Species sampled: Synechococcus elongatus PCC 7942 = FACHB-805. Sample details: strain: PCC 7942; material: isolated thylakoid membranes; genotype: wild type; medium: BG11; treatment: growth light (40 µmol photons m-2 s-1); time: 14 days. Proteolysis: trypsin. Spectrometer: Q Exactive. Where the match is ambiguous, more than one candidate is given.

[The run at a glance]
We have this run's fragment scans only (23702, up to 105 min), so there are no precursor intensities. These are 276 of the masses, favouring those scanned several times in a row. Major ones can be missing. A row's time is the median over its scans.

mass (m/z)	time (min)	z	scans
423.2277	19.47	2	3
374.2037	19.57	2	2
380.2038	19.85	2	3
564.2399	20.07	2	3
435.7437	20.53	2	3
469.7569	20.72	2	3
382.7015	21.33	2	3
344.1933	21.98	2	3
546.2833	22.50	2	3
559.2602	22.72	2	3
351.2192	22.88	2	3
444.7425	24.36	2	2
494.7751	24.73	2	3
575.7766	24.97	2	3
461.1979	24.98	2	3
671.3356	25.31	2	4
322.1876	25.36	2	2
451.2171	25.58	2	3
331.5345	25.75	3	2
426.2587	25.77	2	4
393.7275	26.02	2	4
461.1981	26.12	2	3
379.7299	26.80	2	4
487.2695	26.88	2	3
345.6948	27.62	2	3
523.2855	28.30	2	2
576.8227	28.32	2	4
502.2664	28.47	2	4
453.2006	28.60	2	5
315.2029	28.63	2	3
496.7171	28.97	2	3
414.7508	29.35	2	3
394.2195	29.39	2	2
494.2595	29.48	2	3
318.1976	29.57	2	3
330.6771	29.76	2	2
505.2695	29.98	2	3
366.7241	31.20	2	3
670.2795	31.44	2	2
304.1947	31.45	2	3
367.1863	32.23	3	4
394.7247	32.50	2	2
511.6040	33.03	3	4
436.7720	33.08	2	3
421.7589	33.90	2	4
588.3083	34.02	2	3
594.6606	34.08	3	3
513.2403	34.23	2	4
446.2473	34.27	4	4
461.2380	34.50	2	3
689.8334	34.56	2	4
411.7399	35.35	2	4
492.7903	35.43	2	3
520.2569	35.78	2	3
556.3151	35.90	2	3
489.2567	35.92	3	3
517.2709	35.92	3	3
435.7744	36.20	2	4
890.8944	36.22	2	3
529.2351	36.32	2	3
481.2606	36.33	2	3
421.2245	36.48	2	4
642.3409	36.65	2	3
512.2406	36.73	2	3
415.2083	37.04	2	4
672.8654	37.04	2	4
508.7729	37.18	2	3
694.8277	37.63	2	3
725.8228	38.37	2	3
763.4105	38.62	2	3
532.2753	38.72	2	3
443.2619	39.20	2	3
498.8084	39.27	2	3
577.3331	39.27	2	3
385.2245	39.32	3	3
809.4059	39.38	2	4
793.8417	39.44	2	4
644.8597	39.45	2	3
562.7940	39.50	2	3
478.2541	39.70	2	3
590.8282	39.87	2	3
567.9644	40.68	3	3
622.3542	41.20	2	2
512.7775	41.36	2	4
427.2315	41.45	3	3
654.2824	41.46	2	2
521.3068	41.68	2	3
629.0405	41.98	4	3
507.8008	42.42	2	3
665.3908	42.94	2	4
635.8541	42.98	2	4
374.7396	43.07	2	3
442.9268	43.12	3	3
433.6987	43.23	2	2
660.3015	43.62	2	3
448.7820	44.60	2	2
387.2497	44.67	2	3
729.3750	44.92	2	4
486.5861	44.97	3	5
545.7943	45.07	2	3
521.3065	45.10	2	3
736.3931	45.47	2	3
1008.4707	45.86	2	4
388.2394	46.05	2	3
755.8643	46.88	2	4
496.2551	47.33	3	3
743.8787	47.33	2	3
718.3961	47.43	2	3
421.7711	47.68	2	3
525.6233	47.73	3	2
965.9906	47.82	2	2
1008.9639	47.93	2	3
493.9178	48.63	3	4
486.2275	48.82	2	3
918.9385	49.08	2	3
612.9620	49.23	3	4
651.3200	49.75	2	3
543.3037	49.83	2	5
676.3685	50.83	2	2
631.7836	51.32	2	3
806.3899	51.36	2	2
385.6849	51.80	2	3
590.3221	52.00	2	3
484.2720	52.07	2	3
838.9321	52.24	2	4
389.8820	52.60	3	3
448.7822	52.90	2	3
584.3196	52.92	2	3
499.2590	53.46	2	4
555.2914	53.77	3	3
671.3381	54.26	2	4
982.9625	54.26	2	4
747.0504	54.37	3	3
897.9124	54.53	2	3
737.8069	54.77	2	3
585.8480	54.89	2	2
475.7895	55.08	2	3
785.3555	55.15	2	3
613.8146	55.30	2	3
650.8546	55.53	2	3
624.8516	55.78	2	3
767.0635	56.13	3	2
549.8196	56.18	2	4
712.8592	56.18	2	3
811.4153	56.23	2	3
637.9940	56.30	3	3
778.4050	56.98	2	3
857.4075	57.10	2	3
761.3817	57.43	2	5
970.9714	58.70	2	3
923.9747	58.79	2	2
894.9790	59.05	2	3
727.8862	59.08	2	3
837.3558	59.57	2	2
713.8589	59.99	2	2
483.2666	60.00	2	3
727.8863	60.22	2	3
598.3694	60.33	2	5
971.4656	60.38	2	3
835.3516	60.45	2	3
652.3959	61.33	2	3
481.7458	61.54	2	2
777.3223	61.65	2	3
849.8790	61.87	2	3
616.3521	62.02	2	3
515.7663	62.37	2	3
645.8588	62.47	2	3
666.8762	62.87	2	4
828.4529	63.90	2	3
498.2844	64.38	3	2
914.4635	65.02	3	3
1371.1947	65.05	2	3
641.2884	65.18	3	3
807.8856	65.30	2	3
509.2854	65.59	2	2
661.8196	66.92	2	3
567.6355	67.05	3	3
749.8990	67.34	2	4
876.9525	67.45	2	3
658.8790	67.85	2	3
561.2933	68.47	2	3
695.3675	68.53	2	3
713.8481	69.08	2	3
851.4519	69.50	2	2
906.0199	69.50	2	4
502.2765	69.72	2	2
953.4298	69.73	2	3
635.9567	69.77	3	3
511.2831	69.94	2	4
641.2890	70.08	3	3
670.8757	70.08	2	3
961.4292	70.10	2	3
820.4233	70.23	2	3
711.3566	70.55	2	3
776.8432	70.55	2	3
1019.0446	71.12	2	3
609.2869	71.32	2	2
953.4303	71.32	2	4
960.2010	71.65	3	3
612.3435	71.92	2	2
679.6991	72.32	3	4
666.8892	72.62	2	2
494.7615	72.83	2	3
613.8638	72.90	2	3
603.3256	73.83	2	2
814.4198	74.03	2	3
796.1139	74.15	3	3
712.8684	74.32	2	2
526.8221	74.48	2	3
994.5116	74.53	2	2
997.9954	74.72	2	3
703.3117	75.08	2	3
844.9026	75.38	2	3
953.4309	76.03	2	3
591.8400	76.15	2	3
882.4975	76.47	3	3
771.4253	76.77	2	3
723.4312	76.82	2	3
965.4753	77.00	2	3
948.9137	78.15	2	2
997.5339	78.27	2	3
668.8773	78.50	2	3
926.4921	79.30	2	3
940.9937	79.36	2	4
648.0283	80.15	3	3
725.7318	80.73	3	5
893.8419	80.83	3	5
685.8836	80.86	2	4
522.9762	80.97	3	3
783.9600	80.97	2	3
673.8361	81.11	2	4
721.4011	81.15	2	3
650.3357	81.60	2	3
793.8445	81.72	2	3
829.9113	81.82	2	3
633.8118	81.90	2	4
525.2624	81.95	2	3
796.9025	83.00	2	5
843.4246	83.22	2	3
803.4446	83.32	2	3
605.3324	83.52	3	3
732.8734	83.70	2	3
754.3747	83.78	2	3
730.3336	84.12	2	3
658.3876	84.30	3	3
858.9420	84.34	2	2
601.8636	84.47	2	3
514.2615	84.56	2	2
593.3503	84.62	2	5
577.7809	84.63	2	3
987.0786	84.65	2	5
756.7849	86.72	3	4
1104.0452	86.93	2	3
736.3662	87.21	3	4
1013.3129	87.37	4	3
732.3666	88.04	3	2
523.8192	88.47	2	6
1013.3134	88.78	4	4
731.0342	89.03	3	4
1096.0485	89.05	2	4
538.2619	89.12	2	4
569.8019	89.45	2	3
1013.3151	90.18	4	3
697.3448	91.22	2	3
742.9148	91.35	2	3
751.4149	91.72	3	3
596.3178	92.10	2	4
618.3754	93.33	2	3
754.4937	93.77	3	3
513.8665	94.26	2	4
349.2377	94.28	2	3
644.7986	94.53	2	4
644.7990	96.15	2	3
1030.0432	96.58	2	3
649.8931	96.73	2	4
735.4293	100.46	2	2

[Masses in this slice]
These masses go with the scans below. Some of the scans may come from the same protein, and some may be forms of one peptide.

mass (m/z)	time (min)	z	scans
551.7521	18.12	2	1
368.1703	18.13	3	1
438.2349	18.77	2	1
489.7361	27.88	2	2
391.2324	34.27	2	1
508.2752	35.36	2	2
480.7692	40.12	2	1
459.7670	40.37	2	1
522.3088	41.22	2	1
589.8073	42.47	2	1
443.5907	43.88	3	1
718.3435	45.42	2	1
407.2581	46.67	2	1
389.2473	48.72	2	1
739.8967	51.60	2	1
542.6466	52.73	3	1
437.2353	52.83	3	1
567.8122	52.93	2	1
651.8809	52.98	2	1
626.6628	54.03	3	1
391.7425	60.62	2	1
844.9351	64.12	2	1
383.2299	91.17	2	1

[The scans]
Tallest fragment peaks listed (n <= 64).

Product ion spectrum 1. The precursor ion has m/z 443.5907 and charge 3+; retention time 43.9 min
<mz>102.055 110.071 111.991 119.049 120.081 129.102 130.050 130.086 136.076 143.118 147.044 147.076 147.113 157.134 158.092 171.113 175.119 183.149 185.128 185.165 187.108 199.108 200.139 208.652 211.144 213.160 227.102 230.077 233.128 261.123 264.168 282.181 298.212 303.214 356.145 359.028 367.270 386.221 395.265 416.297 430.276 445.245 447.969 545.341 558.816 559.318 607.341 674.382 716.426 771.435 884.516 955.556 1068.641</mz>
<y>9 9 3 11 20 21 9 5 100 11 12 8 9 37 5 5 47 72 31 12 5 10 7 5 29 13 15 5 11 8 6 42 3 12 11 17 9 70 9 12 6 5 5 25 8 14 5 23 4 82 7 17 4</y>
Proposed peptides:
1. YPIAIPEEIKR: high
Peak annotations: 175.119 is y1, 303.214 is y2, 416.297 is y3, 208.652 is y3++, 545.341 is y4, 674.382 is y5, 771.435 is y6, 386.221 is y6++, 884.516 is y7, 955.556 is y8, 1068.641 is y9, 261.123 is b2, 445.245 is b4, 158.092 is y1-NH3, 200.139 is y3-NH3++, 264.168 is y4-H2O++, 233.128 is a2, 157.134 is int(IA-CO), 183.149 is int(PI-CO), 185.128 is int(IA), 199.108 is int(PE-CO), 211.144 is int(PI), 227.102 is int(PE), 282.181 is int(PIA), 298.212 is int(IAI), 356.145 is int(PEE), 395.265 is int(PIAI), 102.055 is Imm-E, 136.076 is Imm-Y

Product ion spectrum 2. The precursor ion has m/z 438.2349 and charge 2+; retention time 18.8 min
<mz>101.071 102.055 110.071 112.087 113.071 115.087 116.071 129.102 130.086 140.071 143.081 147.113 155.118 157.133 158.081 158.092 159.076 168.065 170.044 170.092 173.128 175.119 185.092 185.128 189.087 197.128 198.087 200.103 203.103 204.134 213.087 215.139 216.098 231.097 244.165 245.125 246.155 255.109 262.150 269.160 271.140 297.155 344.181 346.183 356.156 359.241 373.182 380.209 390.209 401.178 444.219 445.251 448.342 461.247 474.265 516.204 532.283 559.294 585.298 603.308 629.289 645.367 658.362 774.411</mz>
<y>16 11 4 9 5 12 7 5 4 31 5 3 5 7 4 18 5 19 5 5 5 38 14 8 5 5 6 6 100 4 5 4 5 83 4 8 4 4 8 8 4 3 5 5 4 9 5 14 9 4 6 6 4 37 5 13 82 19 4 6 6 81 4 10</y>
Proposed peptides:
1. TEIAAQSR: high
Peak annotations: 175.119 is y1, 262.150 is y2, 390.209 is y3, 461.247 is y4, 532.283 is y5, 645.367 is y6, 774.411 is y7, 231.097 is b2, 344.181 is b3, 158.092 is y1-NH3, 245.125 is y2-NH3, 373.182 is y3-NH3, 444.219 is y4-NH3, 213.087 is b2-H2O, 203.103 is a2, 115.087 is int(AA-CO), 143.081 is int(AA), 157.133 is int(IA-CO), 185.128 is int(IA), 198.087 is int(QS-H2O), 200.103 is int(AQ), 216.098 is int(QS), 271.140 is int(AAQ), 101.071 is Imm-Q, 102.055 is Imm-E, 112.087 is Imm-R-NH3

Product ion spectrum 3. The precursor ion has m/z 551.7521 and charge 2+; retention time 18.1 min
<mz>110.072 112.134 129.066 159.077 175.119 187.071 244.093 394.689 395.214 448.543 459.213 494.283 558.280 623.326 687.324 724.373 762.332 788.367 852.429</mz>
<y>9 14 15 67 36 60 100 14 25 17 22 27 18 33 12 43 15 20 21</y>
Proposed peptides:
1. DAGATEVHM(ox)R: high
Peak annotations: 175.119 is y1, 459.213 is y3, 558.280 is y4, 687.324 is y5, 788.367 is y6, 394.689 is y6++, 187.071 is b2, 244.093 is b3, 395.214 is y3-CH4SO, 494.283 is y4-CH4SO, 623.326 is y5-CH4SO, 724.373 is y6-CH4SO, 852.429 is y8-CH4SO, 159.077 is a2, 129.066 is int(AG), 110.072 is Imm-H

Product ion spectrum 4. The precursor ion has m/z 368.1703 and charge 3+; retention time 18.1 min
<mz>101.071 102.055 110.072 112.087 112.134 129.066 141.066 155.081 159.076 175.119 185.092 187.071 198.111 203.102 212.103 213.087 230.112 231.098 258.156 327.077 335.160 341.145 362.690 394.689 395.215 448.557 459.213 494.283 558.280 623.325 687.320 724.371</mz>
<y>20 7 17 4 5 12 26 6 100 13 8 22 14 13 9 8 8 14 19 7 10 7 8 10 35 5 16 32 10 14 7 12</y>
Same neutral mass as scan 3, in a different charge state and at about the same time. The peaks in common include scan 3's b2, y1, y3, y4, y5 and y6++.
Proposed peptides:
1. DAGATEVHM(ox)R: high
Peak annotations: 175.119 is y1, 459.213 is y3, 230.112 is y3++, 558.280 is y4, 687.320 is y5, 394.689 is y6++, 187.071 is b2, 258.156 is y2-CH4SO, 395.215 is y3-CH4SO, 198.111 is y3-CH4SO++, 494.283 is y4-CH4SO, 623.325 is y5-CH4SO, 335.160 is y5-H2O++, 724.371 is y6-CH4SO, 362.690 is y6-CH4SO++, 159.076 is a2, 101.071 is int(AG-CO), 129.066 is int(AG), 203.102 is int(TE-CO), 213.087 is int(TE-H2O), 231.098 is int(TE), 102.055 is Imm-E, 110.072 is Imm-H, 112.087 is Imm-R-NH3

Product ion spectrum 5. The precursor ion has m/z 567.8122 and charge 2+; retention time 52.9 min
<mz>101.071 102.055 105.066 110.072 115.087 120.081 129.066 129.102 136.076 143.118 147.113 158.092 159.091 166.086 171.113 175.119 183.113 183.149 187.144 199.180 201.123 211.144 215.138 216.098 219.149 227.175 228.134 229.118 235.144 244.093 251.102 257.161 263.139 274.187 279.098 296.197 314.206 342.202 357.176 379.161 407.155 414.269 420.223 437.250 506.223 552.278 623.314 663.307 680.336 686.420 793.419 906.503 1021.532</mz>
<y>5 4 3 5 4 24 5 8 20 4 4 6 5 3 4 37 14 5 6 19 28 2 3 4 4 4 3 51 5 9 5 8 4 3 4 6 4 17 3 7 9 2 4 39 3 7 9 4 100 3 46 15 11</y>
Proposed peptides:
1. LDIIGADYVR: high
Peak annotations: 175.119 is y1, 274.187 is y2, 437.250 is y3, 552.278 is y4, 623.314 is y5, 680.336 is y6, 793.419 is y7, 906.503 is y8, 1021.532 is y9, 229.118 is b2, 342.202 is b3, 158.092 is y1-NH3, 257.161 is y2-NH3, 420.223 is y3-NH3, 663.307 is y6-NH3, 201.123 is a2, 314.206 is a3, 101.071 is int(GA-CO), 129.066 is int(GA), 143.118 is int(IG-CO), 171.113 is int(IG), 199.180 is int(II-CO), 227.175 is int(II), 235.144 is int(YV-CO), 244.093 is int(GAD), 251.102 is int(DY-CO), 263.139 is int(YV), 279.098 is int(DY), 357.176 is int(IGAD), 407.155 is int(GADY), 136.076 is Imm-Y

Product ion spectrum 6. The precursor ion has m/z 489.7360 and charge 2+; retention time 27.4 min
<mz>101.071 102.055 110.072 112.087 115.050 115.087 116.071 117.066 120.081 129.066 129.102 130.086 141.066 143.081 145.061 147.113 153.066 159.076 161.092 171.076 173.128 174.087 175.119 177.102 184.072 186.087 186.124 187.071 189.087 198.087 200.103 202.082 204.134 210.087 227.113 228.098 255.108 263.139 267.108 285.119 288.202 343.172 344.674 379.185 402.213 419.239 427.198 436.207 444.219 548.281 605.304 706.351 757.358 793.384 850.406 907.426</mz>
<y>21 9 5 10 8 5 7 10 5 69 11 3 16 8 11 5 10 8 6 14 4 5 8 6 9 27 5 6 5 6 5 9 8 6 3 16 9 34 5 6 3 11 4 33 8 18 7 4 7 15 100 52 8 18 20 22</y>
Proposed peptides:
1. AGGSTGERPF: high
Peak annotations: 263.139 is y2, 419.239 is y3, 548.281 is y4, 605.304 is y5, 706.351 is y6, 793.384 is y7, 850.406 is y8, 907.426 is y9, 129.066 is b2, 186.087 is b3, 402.213 is y3-NH3, 344.674 is y6-H2O++, 255.108 is b4-H2O, 101.071 is a2, 115.050 is int(GG), 117.066 is int(GS-CO), 141.066 is int(TG-H2O), 145.061 is int(GS), 159.076 is int(TG), 161.092 is int(ST-CO), 171.076 is int(ST-H2O), 184.072 is int(GGS-H2O), 187.071 is int(GE), 189.087 is int(ST), 202.082 is int(GGS), 343.172 is int(GER), 444.219 is int(TGER), 102.055 is Imm-E, 112.087 is Imm-R-NH3, 120.081 is Imm-F

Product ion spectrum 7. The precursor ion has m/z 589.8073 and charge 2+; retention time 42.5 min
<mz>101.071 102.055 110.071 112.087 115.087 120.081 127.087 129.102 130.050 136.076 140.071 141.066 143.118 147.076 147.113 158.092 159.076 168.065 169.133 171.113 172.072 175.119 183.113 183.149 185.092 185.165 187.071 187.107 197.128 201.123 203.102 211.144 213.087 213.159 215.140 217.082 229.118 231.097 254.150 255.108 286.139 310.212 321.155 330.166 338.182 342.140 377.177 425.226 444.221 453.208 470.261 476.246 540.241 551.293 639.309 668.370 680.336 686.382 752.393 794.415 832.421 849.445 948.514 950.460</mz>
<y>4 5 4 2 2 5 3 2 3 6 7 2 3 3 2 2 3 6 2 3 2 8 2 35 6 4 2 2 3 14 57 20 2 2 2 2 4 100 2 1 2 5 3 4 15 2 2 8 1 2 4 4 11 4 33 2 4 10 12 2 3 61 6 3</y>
Proposed peptides:
1. TEVPIVSDRY: high
Peak annotations: 338.182 is y2, 453.208 is y3, 540.241 is y4, 639.309 is y5, 752.393 is y6, 849.445 is y7, 425.226 is y7++, 948.514 is y8, 231.097 is b2, 330.166 is b3, 321.155 is y2-NH3, 832.421 is y7-NH3, 213.087 is b2-H2O, 203.102 is a2, 169.133 is int(VP-CO), 183.149 is int(PI-CO), 185.165 is int(IV-CO), 187.107 is int(VS), 197.128 is int(VP), 201.123 is int(EV-CO), 211.144 is int(PI), 213.159 is int(IV), 229.118 is int(EV), 310.212 is int(VPI), 668.370 is int(PIVSDR), 102.055 is Imm-E, 112.087 is Imm-R-NH3, 136.076 is Imm-Y

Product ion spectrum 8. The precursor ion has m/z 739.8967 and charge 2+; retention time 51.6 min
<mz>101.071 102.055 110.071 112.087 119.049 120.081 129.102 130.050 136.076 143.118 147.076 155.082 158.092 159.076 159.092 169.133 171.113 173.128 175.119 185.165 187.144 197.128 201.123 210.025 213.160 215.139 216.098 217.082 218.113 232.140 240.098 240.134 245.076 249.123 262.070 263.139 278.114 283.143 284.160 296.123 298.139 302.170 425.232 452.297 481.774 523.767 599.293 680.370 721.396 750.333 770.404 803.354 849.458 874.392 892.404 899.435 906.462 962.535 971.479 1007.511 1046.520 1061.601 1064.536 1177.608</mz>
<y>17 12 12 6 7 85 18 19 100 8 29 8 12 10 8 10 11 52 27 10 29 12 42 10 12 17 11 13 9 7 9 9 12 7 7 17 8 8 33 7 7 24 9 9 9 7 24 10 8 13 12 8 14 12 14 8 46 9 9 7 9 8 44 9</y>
Proposed peptides:
1. SLTIGTPEALYGTR: high
Peak annotations: 175.119 is y1, 680.370 is y6, 906.462 is y8, 1007.511 is y9, 1064.536 is y10, 1177.608 is y11, 201.123 is b2, 302.170 is b3, 158.092 is y1-NH3, 1046.520 is y10-H2O, 523.767 is y10-H2O++, 284.160 is b3-H2O, 173.128 is a2, 298.139 is int(PEA), 102.055 is Imm-E, 112.087 is Imm-R-NH3, 136.076 is Imm-Y

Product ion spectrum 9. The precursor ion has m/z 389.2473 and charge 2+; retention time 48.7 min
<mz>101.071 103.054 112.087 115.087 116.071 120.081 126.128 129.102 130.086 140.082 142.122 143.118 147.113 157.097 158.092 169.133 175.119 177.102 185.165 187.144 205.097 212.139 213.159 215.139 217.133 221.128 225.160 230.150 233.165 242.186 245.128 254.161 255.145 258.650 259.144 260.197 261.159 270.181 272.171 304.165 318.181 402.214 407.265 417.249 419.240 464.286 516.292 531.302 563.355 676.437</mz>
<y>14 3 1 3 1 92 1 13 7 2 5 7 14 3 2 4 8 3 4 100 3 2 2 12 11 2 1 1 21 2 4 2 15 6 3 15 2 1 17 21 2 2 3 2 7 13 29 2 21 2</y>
Proposed peptides:
1. TLVGFLK: high
Peak annotations: 147.113 is y1, 260.197 is y2, 407.265 is y3, 464.286 is y4, 563.355 is y5, 676.437 is y6, 215.139 is b2, 129.102 is y1-H2O, 130.086 is y1-NH3, 242.186 is y2-H2O, 187.144 is a2, 157.097 is int(VG), 177.102 is int(GF-CO), 185.165 is int(LV-CO), 205.097 is int(GF), 213.159 is int(LV), 233.165 is int(FL-CO), 261.159 is int(FL), 270.181 is int(LVG), 304.165 is int(VGF), 318.181 is int(GFL), 417.249 is int(LVGF), 120.081 is Imm-F

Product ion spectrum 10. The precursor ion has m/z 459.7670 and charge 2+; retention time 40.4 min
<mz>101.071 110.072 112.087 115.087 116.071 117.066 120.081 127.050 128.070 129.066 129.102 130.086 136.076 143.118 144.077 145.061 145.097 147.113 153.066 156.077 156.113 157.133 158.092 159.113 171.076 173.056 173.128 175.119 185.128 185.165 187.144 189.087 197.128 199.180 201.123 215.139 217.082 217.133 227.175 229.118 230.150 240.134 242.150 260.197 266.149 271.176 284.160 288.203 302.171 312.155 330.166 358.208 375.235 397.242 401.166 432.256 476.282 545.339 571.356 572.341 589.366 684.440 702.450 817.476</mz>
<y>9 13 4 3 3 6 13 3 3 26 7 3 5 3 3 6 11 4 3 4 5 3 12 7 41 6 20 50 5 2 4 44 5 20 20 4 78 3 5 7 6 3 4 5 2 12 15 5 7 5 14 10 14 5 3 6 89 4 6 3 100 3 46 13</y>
Proposed peptides:
1. TDIITSIR: high
Peak annotations: 175.119 is y1, 288.203 is y2, 375.235 is y3, 476.282 is y4, 589.366 is y5, 702.450 is y6, 817.476 is y7, 217.082 is b2, 330.166 is b3, 158.092 is y1-NH3, 271.176 is y2-NH3, 358.208 is y3-NH3, 571.356 is y5-H2O, 572.341 is y5-NH3, 684.440 is y6-H2O, 312.155 is b3-H2O, 189.087 is a2, 302.171 is a3, 173.128 is int(SI-CO), 187.144 is int(IT-CO), 197.128 is int(IT-H2O), 199.180 is int(II-CO), 201.123 is int(SI), 215.139 is int(IT), 227.175 is int(II), 229.118 is int(DI), 112.087 is Imm-R-NH3

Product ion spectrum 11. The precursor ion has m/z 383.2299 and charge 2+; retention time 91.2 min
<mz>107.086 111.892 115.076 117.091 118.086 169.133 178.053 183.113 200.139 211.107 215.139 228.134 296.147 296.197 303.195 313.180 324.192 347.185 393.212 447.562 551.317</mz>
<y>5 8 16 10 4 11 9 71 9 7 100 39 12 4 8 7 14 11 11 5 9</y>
Proposed peptides:
1. (pyro)-QVLNLPV: fairly high
Peak annotations: 118.086 is y1, 215.139 is y2, 211.107 is b2, 324.192 is b3, 551.317 is b5, 183.113 is a2, 296.197 is a3, 200.139 is int(LN-CO), 228.134 is int(LN)

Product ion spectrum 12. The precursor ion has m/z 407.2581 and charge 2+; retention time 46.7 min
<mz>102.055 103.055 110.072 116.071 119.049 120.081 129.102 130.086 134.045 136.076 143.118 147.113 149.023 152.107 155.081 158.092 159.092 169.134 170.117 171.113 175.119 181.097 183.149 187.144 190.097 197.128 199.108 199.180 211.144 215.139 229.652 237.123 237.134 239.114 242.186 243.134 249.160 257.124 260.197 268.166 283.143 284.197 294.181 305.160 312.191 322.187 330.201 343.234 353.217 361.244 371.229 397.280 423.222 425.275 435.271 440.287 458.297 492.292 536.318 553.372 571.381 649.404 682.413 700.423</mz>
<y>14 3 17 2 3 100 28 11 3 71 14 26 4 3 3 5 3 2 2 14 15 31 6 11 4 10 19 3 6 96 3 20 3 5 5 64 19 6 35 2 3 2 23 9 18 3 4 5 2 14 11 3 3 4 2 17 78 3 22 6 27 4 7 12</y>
Proposed peptides: unknown

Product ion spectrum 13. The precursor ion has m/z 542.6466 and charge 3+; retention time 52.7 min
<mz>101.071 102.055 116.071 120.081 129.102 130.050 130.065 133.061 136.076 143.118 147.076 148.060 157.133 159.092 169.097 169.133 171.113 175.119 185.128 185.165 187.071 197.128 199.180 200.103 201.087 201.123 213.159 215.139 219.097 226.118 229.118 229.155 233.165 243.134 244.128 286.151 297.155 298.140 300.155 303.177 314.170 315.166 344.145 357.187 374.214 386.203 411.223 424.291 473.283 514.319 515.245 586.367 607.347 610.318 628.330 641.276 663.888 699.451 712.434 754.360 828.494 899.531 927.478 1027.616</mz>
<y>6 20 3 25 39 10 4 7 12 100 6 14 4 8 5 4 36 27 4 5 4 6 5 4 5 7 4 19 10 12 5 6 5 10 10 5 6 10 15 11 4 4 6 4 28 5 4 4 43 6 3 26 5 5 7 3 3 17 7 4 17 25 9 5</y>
Proposed peptides:
1. GIELADKAELLVAQR: high
Peak annotations: 175.119 is y1, 303.177 is y2, 374.214 is y3, 473.283 is y4, 586.367 is y5, 699.451 is y6, 828.494 is y7, 899.531 is y8, 1027.616 is y9, 514.319 is y9++, 607.347 is y11++, 663.888 is y12++, 171.113 is b2, 300.155 is b3, 927.478 is b9, 286.151 is y2-NH3, 357.187 is y3-NH3, 143.118 is a2, 157.133 is int(LA-CO), 185.128 is int(LA), 185.165 is int(LV-CO), 187.071 is int(AD), 200.103 is int(AQ), 201.087 is int(AE), 213.159 is int(LV), 215.139 is int(IE-CO), 243.134 is int(IE), 244.128 is int(DK), 314.170 is int(ELA), 315.166 is int(ADK), 386.203 is int(ADKA), 101.071 is Imm-Q, 102.055 is Imm-E

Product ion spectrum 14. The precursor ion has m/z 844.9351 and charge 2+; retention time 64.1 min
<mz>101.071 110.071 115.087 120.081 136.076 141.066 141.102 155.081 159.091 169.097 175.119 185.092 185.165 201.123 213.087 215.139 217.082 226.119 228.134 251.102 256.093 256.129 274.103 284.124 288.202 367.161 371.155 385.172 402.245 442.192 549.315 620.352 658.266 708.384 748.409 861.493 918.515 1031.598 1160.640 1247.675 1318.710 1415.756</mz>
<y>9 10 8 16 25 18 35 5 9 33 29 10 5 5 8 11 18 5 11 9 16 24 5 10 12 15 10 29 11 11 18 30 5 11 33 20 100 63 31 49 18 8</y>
Proposed peptides:
1. GTDPASELGLQAFNLR: high
Peak annotations: 175.119 is y1, 288.202 is y2, 402.245 is y3, 549.315 is y4, 620.352 is y5, 748.409 is y6, 861.493 is y7, 918.515 is y8, 1031.598 is y9, 1160.640 is y10, 1247.675 is y11, 1318.710 is y12, 1415.756 is y13, 708.384 is y13++, 274.103 is b3, 371.155 is b4, 442.192 is b5, 658.266 is b7, 141.066 is b2-H2O, 256.093 is b3-H2O, 141.102 is int(PA-CO), 169.097 is int(PA), 185.092 is int(DP-CO), 213.087 is int(DP), 217.082 is int(TD), 228.134 is int(NL), 256.129 is int(PAS), 284.124 is int(DPA), 385.172 is int(TDPA), 101.071 is Imm-Q, 120.081 is Imm-F

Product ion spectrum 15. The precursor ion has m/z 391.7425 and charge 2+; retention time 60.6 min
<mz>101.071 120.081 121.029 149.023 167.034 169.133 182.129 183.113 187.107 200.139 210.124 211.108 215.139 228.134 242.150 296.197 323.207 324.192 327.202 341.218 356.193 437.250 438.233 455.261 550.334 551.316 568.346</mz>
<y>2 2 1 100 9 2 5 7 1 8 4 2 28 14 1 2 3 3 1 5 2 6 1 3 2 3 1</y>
Compared with scan 11, this peptide measures about 17.03 Da heavier. The peaks in common include scan 11's y2. Moved by the same mass: scan 11's b2 to 228.134, b3 to 341.218, b5 to 568.346.
Proposed peptides:
1. QVLNLPV: high
Peak annotations: 215.139 is y2, 228.134 is b2, 341.218 is b3, 455.261 is b4, 568.346 is b5, 210.124 is b2-H2O, 211.108 is b2-NH3, 323.207 is b3-H2O, 324.192 is b3-NH3, 437.250 is b4-H2O, 438.233 is b4-NH3, 550.334 is b5-H2O, 551.316 is b5-NH3, 101.071 is a1, 200.139 is a2, 327.202 is int(VLN)

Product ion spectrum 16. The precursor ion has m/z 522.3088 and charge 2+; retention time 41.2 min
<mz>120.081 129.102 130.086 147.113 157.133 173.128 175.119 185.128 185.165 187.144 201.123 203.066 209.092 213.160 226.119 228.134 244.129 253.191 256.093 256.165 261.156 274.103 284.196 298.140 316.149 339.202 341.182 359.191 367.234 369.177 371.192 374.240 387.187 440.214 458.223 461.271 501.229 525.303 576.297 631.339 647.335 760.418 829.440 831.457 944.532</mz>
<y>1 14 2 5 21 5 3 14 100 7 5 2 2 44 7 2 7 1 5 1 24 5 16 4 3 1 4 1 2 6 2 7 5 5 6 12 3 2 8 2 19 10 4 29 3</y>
Proposed peptides:
1. VIAIADSLNK: high
Peak annotations: 147.113 is y1, 261.156 is y2, 374.240 is y3, 461.271 is y4, 576.297 is y5, 647.335 is y6, 760.418 is y7, 831.457 is y8, 944.532 is y9, 213.160 is b2, 284.196 is b3, 129.102 is y1-H2O, 130.086 is y1-NH3, 244.129 is y2-NH3, 185.165 is a2, 157.133 is int(IA-CO), 173.128 is int(SL-CO), 185.128 is int(IA), 201.123 is int(SL), 203.066 is int(DS), 228.134 is int(LN), 256.093 is int(ADS-H2O), 256.165 is int(AIA), 274.103 is int(ADS), 298.140 is int(DSL-H2O), 316.149 is int(DSL), 371.192 is int(AIAD), 387.187 is int(IADS)

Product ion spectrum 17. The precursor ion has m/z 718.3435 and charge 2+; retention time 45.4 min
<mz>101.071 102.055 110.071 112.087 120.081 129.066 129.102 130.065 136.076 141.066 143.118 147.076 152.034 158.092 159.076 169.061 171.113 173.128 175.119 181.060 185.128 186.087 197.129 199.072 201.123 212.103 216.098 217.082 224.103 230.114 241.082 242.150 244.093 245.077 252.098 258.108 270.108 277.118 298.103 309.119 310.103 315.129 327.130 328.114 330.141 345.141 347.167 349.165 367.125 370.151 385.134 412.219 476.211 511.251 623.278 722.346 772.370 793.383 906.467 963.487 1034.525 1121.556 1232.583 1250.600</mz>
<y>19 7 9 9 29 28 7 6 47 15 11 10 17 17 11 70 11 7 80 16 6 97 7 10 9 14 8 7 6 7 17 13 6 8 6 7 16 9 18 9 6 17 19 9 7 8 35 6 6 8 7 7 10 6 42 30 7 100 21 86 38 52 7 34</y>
Proposed peptides:
1. GQESAGIAVFEGDR: high
Peak annotations: 175.119 is y1, 347.167 is y3, 476.211 is y4, 623.278 is y5, 722.346 is y6, 793.383 is y7, 906.467 is y8, 963.487 is y9, 1034.525 is y10, 1121.556 is y11, 1250.600 is y12, 186.087 is b2, 315.129 is b3, 330.141 is y3-NH3, 1232.583 is y12-H2O, 169.061 is b2-NH3, 298.103 is b3-NH3, 385.134 is b4-NH3, 158.092 is a2, 129.066 is int(AG), 141.066 is int(SA-H2O), 143.118 is int(GI-CO), 159.076 is int(SA), 171.113 is int(GI), 185.128 is int(IA), 199.072 is int(ES-H2O), 216.098 is int(SAG), 217.082 is int(ES), 230.114 is int(QE-CO), 242.150 is int(AGI), 258.108 is int(QE), 277.118 is int(FE), 327.130 is int(QES-H2O), 345.141 is int(QES), 101.071 is Imm-Q, 102.055 is Imm-E, 112.087 is Imm-R-NH3, 120.081 is Imm-F

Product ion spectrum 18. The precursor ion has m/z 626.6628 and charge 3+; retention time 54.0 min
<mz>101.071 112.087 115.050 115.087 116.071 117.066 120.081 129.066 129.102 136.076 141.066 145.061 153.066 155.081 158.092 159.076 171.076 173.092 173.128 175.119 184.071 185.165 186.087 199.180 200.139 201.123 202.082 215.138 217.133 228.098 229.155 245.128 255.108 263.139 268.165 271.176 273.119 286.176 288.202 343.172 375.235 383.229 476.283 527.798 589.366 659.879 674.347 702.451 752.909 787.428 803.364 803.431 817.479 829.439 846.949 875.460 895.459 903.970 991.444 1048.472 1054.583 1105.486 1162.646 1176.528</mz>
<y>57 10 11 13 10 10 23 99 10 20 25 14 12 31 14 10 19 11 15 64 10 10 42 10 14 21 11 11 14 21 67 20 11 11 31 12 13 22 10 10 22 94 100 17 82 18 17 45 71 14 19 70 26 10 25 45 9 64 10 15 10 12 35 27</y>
Relative to scan 6, the neutral mass is about 899.51 Da heavier. The peaks in common include that scan's b2 and b3. Shifted by that mass: scan 6's y2 to 1162.646 (y10 here).
Proposed peptides:
1. AGGSTGERPFTDIITSIR: high
Peak annotations: 175.119 is y1, 288.202 is y2, 375.235 is y3, 476.283 is y4, 589.366 is y5, 702.451 is y6, 817.479 is y7, 1162.646 is y10, 659.879 is y11++, 752.909 is y13++, 803.431 is y14++, 846.949 is y15++, 875.460 is y16++, 903.970 is y17++, 129.066 is b2, 186.087 is b3, 273.119 is b4, 1176.528 is b12, 271.176 is y2-NH3, 895.459 is y17-NH3++, 255.108 is b4-H2O, 101.071 is a2, 158.092 is a3, 115.050 is int(GG), 117.066 is int(GS-CO), 141.066 is int(TG-H2O), 145.061 is int(GS), 159.076 is int(TG), 173.128 is int(SI-CO), 184.071 is int(GGS-H2O), 201.123 is int(SI), 202.082 is int(GGS), 215.138 is int(IT), 217.133 is int(PF-CO), 245.128 is int(PF), 343.172 is int(GER), 112.087 is Imm-R-NH3, 120.081 is Imm-F

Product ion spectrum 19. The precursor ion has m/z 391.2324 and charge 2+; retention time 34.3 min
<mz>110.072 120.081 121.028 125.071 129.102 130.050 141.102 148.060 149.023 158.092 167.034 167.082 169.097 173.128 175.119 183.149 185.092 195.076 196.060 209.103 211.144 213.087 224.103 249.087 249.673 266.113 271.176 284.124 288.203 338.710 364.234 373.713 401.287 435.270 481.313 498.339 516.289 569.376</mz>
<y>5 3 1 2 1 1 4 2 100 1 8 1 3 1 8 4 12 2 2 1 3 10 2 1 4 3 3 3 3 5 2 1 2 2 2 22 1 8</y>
Proposed peptides:
1. DPAPILR: high
Peak annotations: 175.119 is y1, 288.203 is y2, 401.287 is y3, 498.339 is y4, 249.673 is y4++, 569.376 is y5, 213.087 is b2, 284.124 is b3, 158.092 is y1-NH3, 271.176 is y2-NH3, 481.313 is y4-NH3, 195.076 is b2-H2O, 266.113 is b3-H2O, 185.092 is a2

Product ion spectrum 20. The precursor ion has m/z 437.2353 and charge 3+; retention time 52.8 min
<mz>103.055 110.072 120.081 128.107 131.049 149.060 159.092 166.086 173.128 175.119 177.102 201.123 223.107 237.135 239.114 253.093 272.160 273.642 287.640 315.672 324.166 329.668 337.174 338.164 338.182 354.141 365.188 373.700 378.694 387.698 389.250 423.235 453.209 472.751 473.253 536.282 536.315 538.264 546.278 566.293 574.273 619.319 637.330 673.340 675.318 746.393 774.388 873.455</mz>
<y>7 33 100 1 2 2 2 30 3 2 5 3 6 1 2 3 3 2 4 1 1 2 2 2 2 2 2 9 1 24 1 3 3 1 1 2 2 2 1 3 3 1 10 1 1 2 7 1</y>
Proposed peptides:
1. VTHDIAHVITGF: high
Peak annotations: 166.086 is y1, 223.107 is y2, 201.123 is b2, 338.182 is b3, 453.209 is b4, 566.293 is b5, 637.330 is b6, 774.388 is b7, 387.698 is b7++, 873.455 is b8, 619.319 is b6-H2O, 378.694 is b7-H2O++, 173.128 is a2, 746.393 is a7, 237.135 is int(HV), 239.114 is int(TH), 253.093 is int(HD), 272.160 is int(ITG), 354.141 is int(THD), 110.072 is Imm-H, 120.081 is Imm-F

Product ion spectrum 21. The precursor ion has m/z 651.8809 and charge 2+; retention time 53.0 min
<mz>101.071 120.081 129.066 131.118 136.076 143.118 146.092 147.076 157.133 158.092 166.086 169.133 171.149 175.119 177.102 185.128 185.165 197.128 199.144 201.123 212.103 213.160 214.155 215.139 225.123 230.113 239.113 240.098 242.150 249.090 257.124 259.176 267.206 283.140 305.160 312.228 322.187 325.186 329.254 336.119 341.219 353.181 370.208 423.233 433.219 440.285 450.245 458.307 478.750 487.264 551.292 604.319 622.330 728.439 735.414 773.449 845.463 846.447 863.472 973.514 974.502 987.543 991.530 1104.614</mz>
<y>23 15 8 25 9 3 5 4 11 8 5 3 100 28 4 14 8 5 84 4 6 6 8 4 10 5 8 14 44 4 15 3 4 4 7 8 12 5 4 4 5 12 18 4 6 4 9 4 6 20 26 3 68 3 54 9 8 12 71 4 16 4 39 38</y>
Proposed peptides:
1. VVLQQIATQFR: high
Peak annotations: 175.119 is y1, 322.187 is y2, 450.245 is y3, 551.292 is y4, 622.330 is y5, 735.414 is y6, 863.472 is y7, 991.530 is y8, 1104.614 is y9, 199.144 is b2, 312.228 is b3, 440.285 is b4, 158.092 is y1-NH3, 305.160 is y2-NH3, 433.219 is y3-NH3, 604.319 is y5-H2O, 845.463 is y7-H2O, 846.447 is y7-NH3, 423.233 is y7-H2O++, 973.514 is y8-H2O, 974.502 is y8-NH3, 487.264 is y8-H2O++, 171.149 is a2, 157.133 is int(IA-CO), 185.128 is int(IA), 185.165 is int(VL-CO), 212.103 is int(TQ-H2O), 213.160 is int(VL), 214.155 is int(LQ-CO), 230.113 is int(TQ), 242.150 is int(LQ), 257.124 is int(QQ), 341.219 is int(VLQ), 370.208 is int(LQQ), 101.071 is Imm-Q, 120.081 is Imm-F

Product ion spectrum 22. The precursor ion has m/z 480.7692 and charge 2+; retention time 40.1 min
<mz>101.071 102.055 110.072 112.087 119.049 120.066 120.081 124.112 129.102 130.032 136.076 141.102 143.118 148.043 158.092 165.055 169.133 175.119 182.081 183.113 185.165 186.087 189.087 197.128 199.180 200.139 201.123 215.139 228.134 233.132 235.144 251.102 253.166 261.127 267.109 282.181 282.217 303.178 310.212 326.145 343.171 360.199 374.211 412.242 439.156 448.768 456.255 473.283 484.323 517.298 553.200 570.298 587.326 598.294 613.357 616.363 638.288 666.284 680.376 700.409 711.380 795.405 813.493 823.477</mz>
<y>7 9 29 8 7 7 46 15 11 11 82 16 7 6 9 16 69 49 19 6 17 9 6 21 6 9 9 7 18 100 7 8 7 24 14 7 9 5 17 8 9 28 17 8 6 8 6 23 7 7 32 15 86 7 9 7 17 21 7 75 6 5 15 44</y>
Proposed peptides:
1. M(ox)LINLGQR: high
Peak annotations: 175.119 is y1, 303.178 is y2, 360.199 is y3, 473.283 is y4, 587.326 is y5, 700.409 is y6, 813.493 is y7, 261.127 is b2, 374.211 is b3, 158.092 is y1-NH3, 343.171 is y3-NH3, 456.255 is y4-NH3, 570.298 is y5-NH3, 197.128 is b2-CH4SO, 310.212 is b3-CH4SO, 233.132 is a2, 448.768 is prec-CH4SO++, 101.071 is Imm-Q, 112.087 is Imm-R-NH3

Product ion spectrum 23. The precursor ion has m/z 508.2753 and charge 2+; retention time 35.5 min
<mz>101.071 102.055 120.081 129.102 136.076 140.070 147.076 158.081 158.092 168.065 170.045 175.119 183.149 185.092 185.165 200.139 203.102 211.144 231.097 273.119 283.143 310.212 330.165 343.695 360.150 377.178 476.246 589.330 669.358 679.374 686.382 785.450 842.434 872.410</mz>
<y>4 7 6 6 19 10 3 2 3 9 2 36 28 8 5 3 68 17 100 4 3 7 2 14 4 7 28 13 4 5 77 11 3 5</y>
Against scan 7, this peptide measures about 163.06 Da lighter. The peaks in common include that scan's b2 and b3. Moved by the same mass: that scan's y2 to 175.119 (y1 here), y4 to 377.178 (y3 here), y5 to 476.246 (y4 here), y6 to 589.330 (y5 here), y7 to 686.382 (y6 here).
Proposed peptides:
1. TEVPIVSDR: high
Peak annotations: 175.119 is y1, 377.178 is y3, 476.246 is y4, 589.330 is y5, 686.382 is y6, 343.695 is y6++, 785.450 is y7, 231.097 is b2, 330.165 is b3, 158.092 is y1-NH3, 273.119 is y2-NH3, 360.150 is y3-NH3, 669.358 is y6-NH3, 203.102 is a2, 183.149 is int(PI-CO), 211.144 is int(PI), 310.212 is int(VPI), 102.055 is Imm-E

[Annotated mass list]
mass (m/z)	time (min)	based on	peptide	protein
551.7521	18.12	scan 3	DAGATEVHM(ox)R	purF
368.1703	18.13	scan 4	DAGATEVHM(ox)R	purF
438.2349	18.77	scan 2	TEIAAQSR	Plastoquinone biosynthesis coenzyme/ Coq4 family protein (Q31RI3)
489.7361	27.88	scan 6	AGGSTGERPF	psbE
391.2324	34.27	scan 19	DPAPILR	Plastoquinone biosynthesis coenzyme/ Coq4 family protein (Q31RI3)
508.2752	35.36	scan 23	TEVPIVSDR	psbE
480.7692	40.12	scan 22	M(ox)LINLGQR	Plastoquinone biosynthesis coenzyme/ Coq4 family protein (Q31RI3)
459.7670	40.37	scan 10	TDIITSIR	psbE
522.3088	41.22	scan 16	VIAIADSLNK	Plastoquinone biosynthesis coenzyme/ Coq4 family protein (Q31RI3)
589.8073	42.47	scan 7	TEVPIVSDRY	psbE
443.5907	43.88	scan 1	YPIAIPEEIKR	purF
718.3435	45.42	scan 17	GQESAGIAVFEGDR	purF
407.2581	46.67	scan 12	unknown	-
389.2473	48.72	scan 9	TLVGFLK	Plastoquinone biosynthesis coenzyme/ Coq4 family protein (Q31RI3)
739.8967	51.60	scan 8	SLTIGTPEALYGTR	purF
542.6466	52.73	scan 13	GIELADKAELLVAQR	Plastoquinone biosynthesis coenzyme/ Coq4 family protein (Q31RI3)
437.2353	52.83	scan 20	VTHDIAHVITGF	Plastoquinone biosynthesis coenzyme/ Coq4 family protein (Q31RI3)
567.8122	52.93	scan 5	LDIIGADYVR	purF
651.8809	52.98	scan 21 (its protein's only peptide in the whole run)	VVLQQIATQFR	DUF3611 family protein (Q31RD8) (rests on one peptide)
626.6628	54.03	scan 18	AGGSTGERPFTDIITSIR	psbE
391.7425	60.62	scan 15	QVLNLPV	Plastoquinone biosynthesis coenzyme/ Coq4 family protein (Q31RI3)
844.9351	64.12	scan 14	GTDPASELGLQAFNLR	Plastoquinone biosynthesis coenzyme/ Coq4 family protein (Q31RI3)
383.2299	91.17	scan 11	(pyro)-QVLNLPV	Plastoquinone biosynthesis coenzyme/ Coq4 family protein (Q31RI3)

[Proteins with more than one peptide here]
- Scans 1, 3, 4, 5, 8 and 17: 5 peptides of Amidophosphoribosyltransferase (purF, Q55038). These scans cover residues 54-67, 187-200, 230-239, 395-404 and 473-483 of its 493 residues.
- Scans 2, 9, 11, 13, 14, 15, 16, 19, 20 and 22: 9 peptides of Plastoquinone biosynthesis coenzyme/ Coq4 family protein (Synpcc7942_0304, Q31RI3). These scans cover residues 1-8, 14-20, 30-47, 119-146, 170-176, 181-195 and 209-215 of its 215 residues.
- Scans 6, 7, 10, 18 and 23: 5 peptides of Cytochrome b559 subunit alpha (psbE, Q8KPP3). These scans cover residues 2-19 and 62-71 of its 83 residues.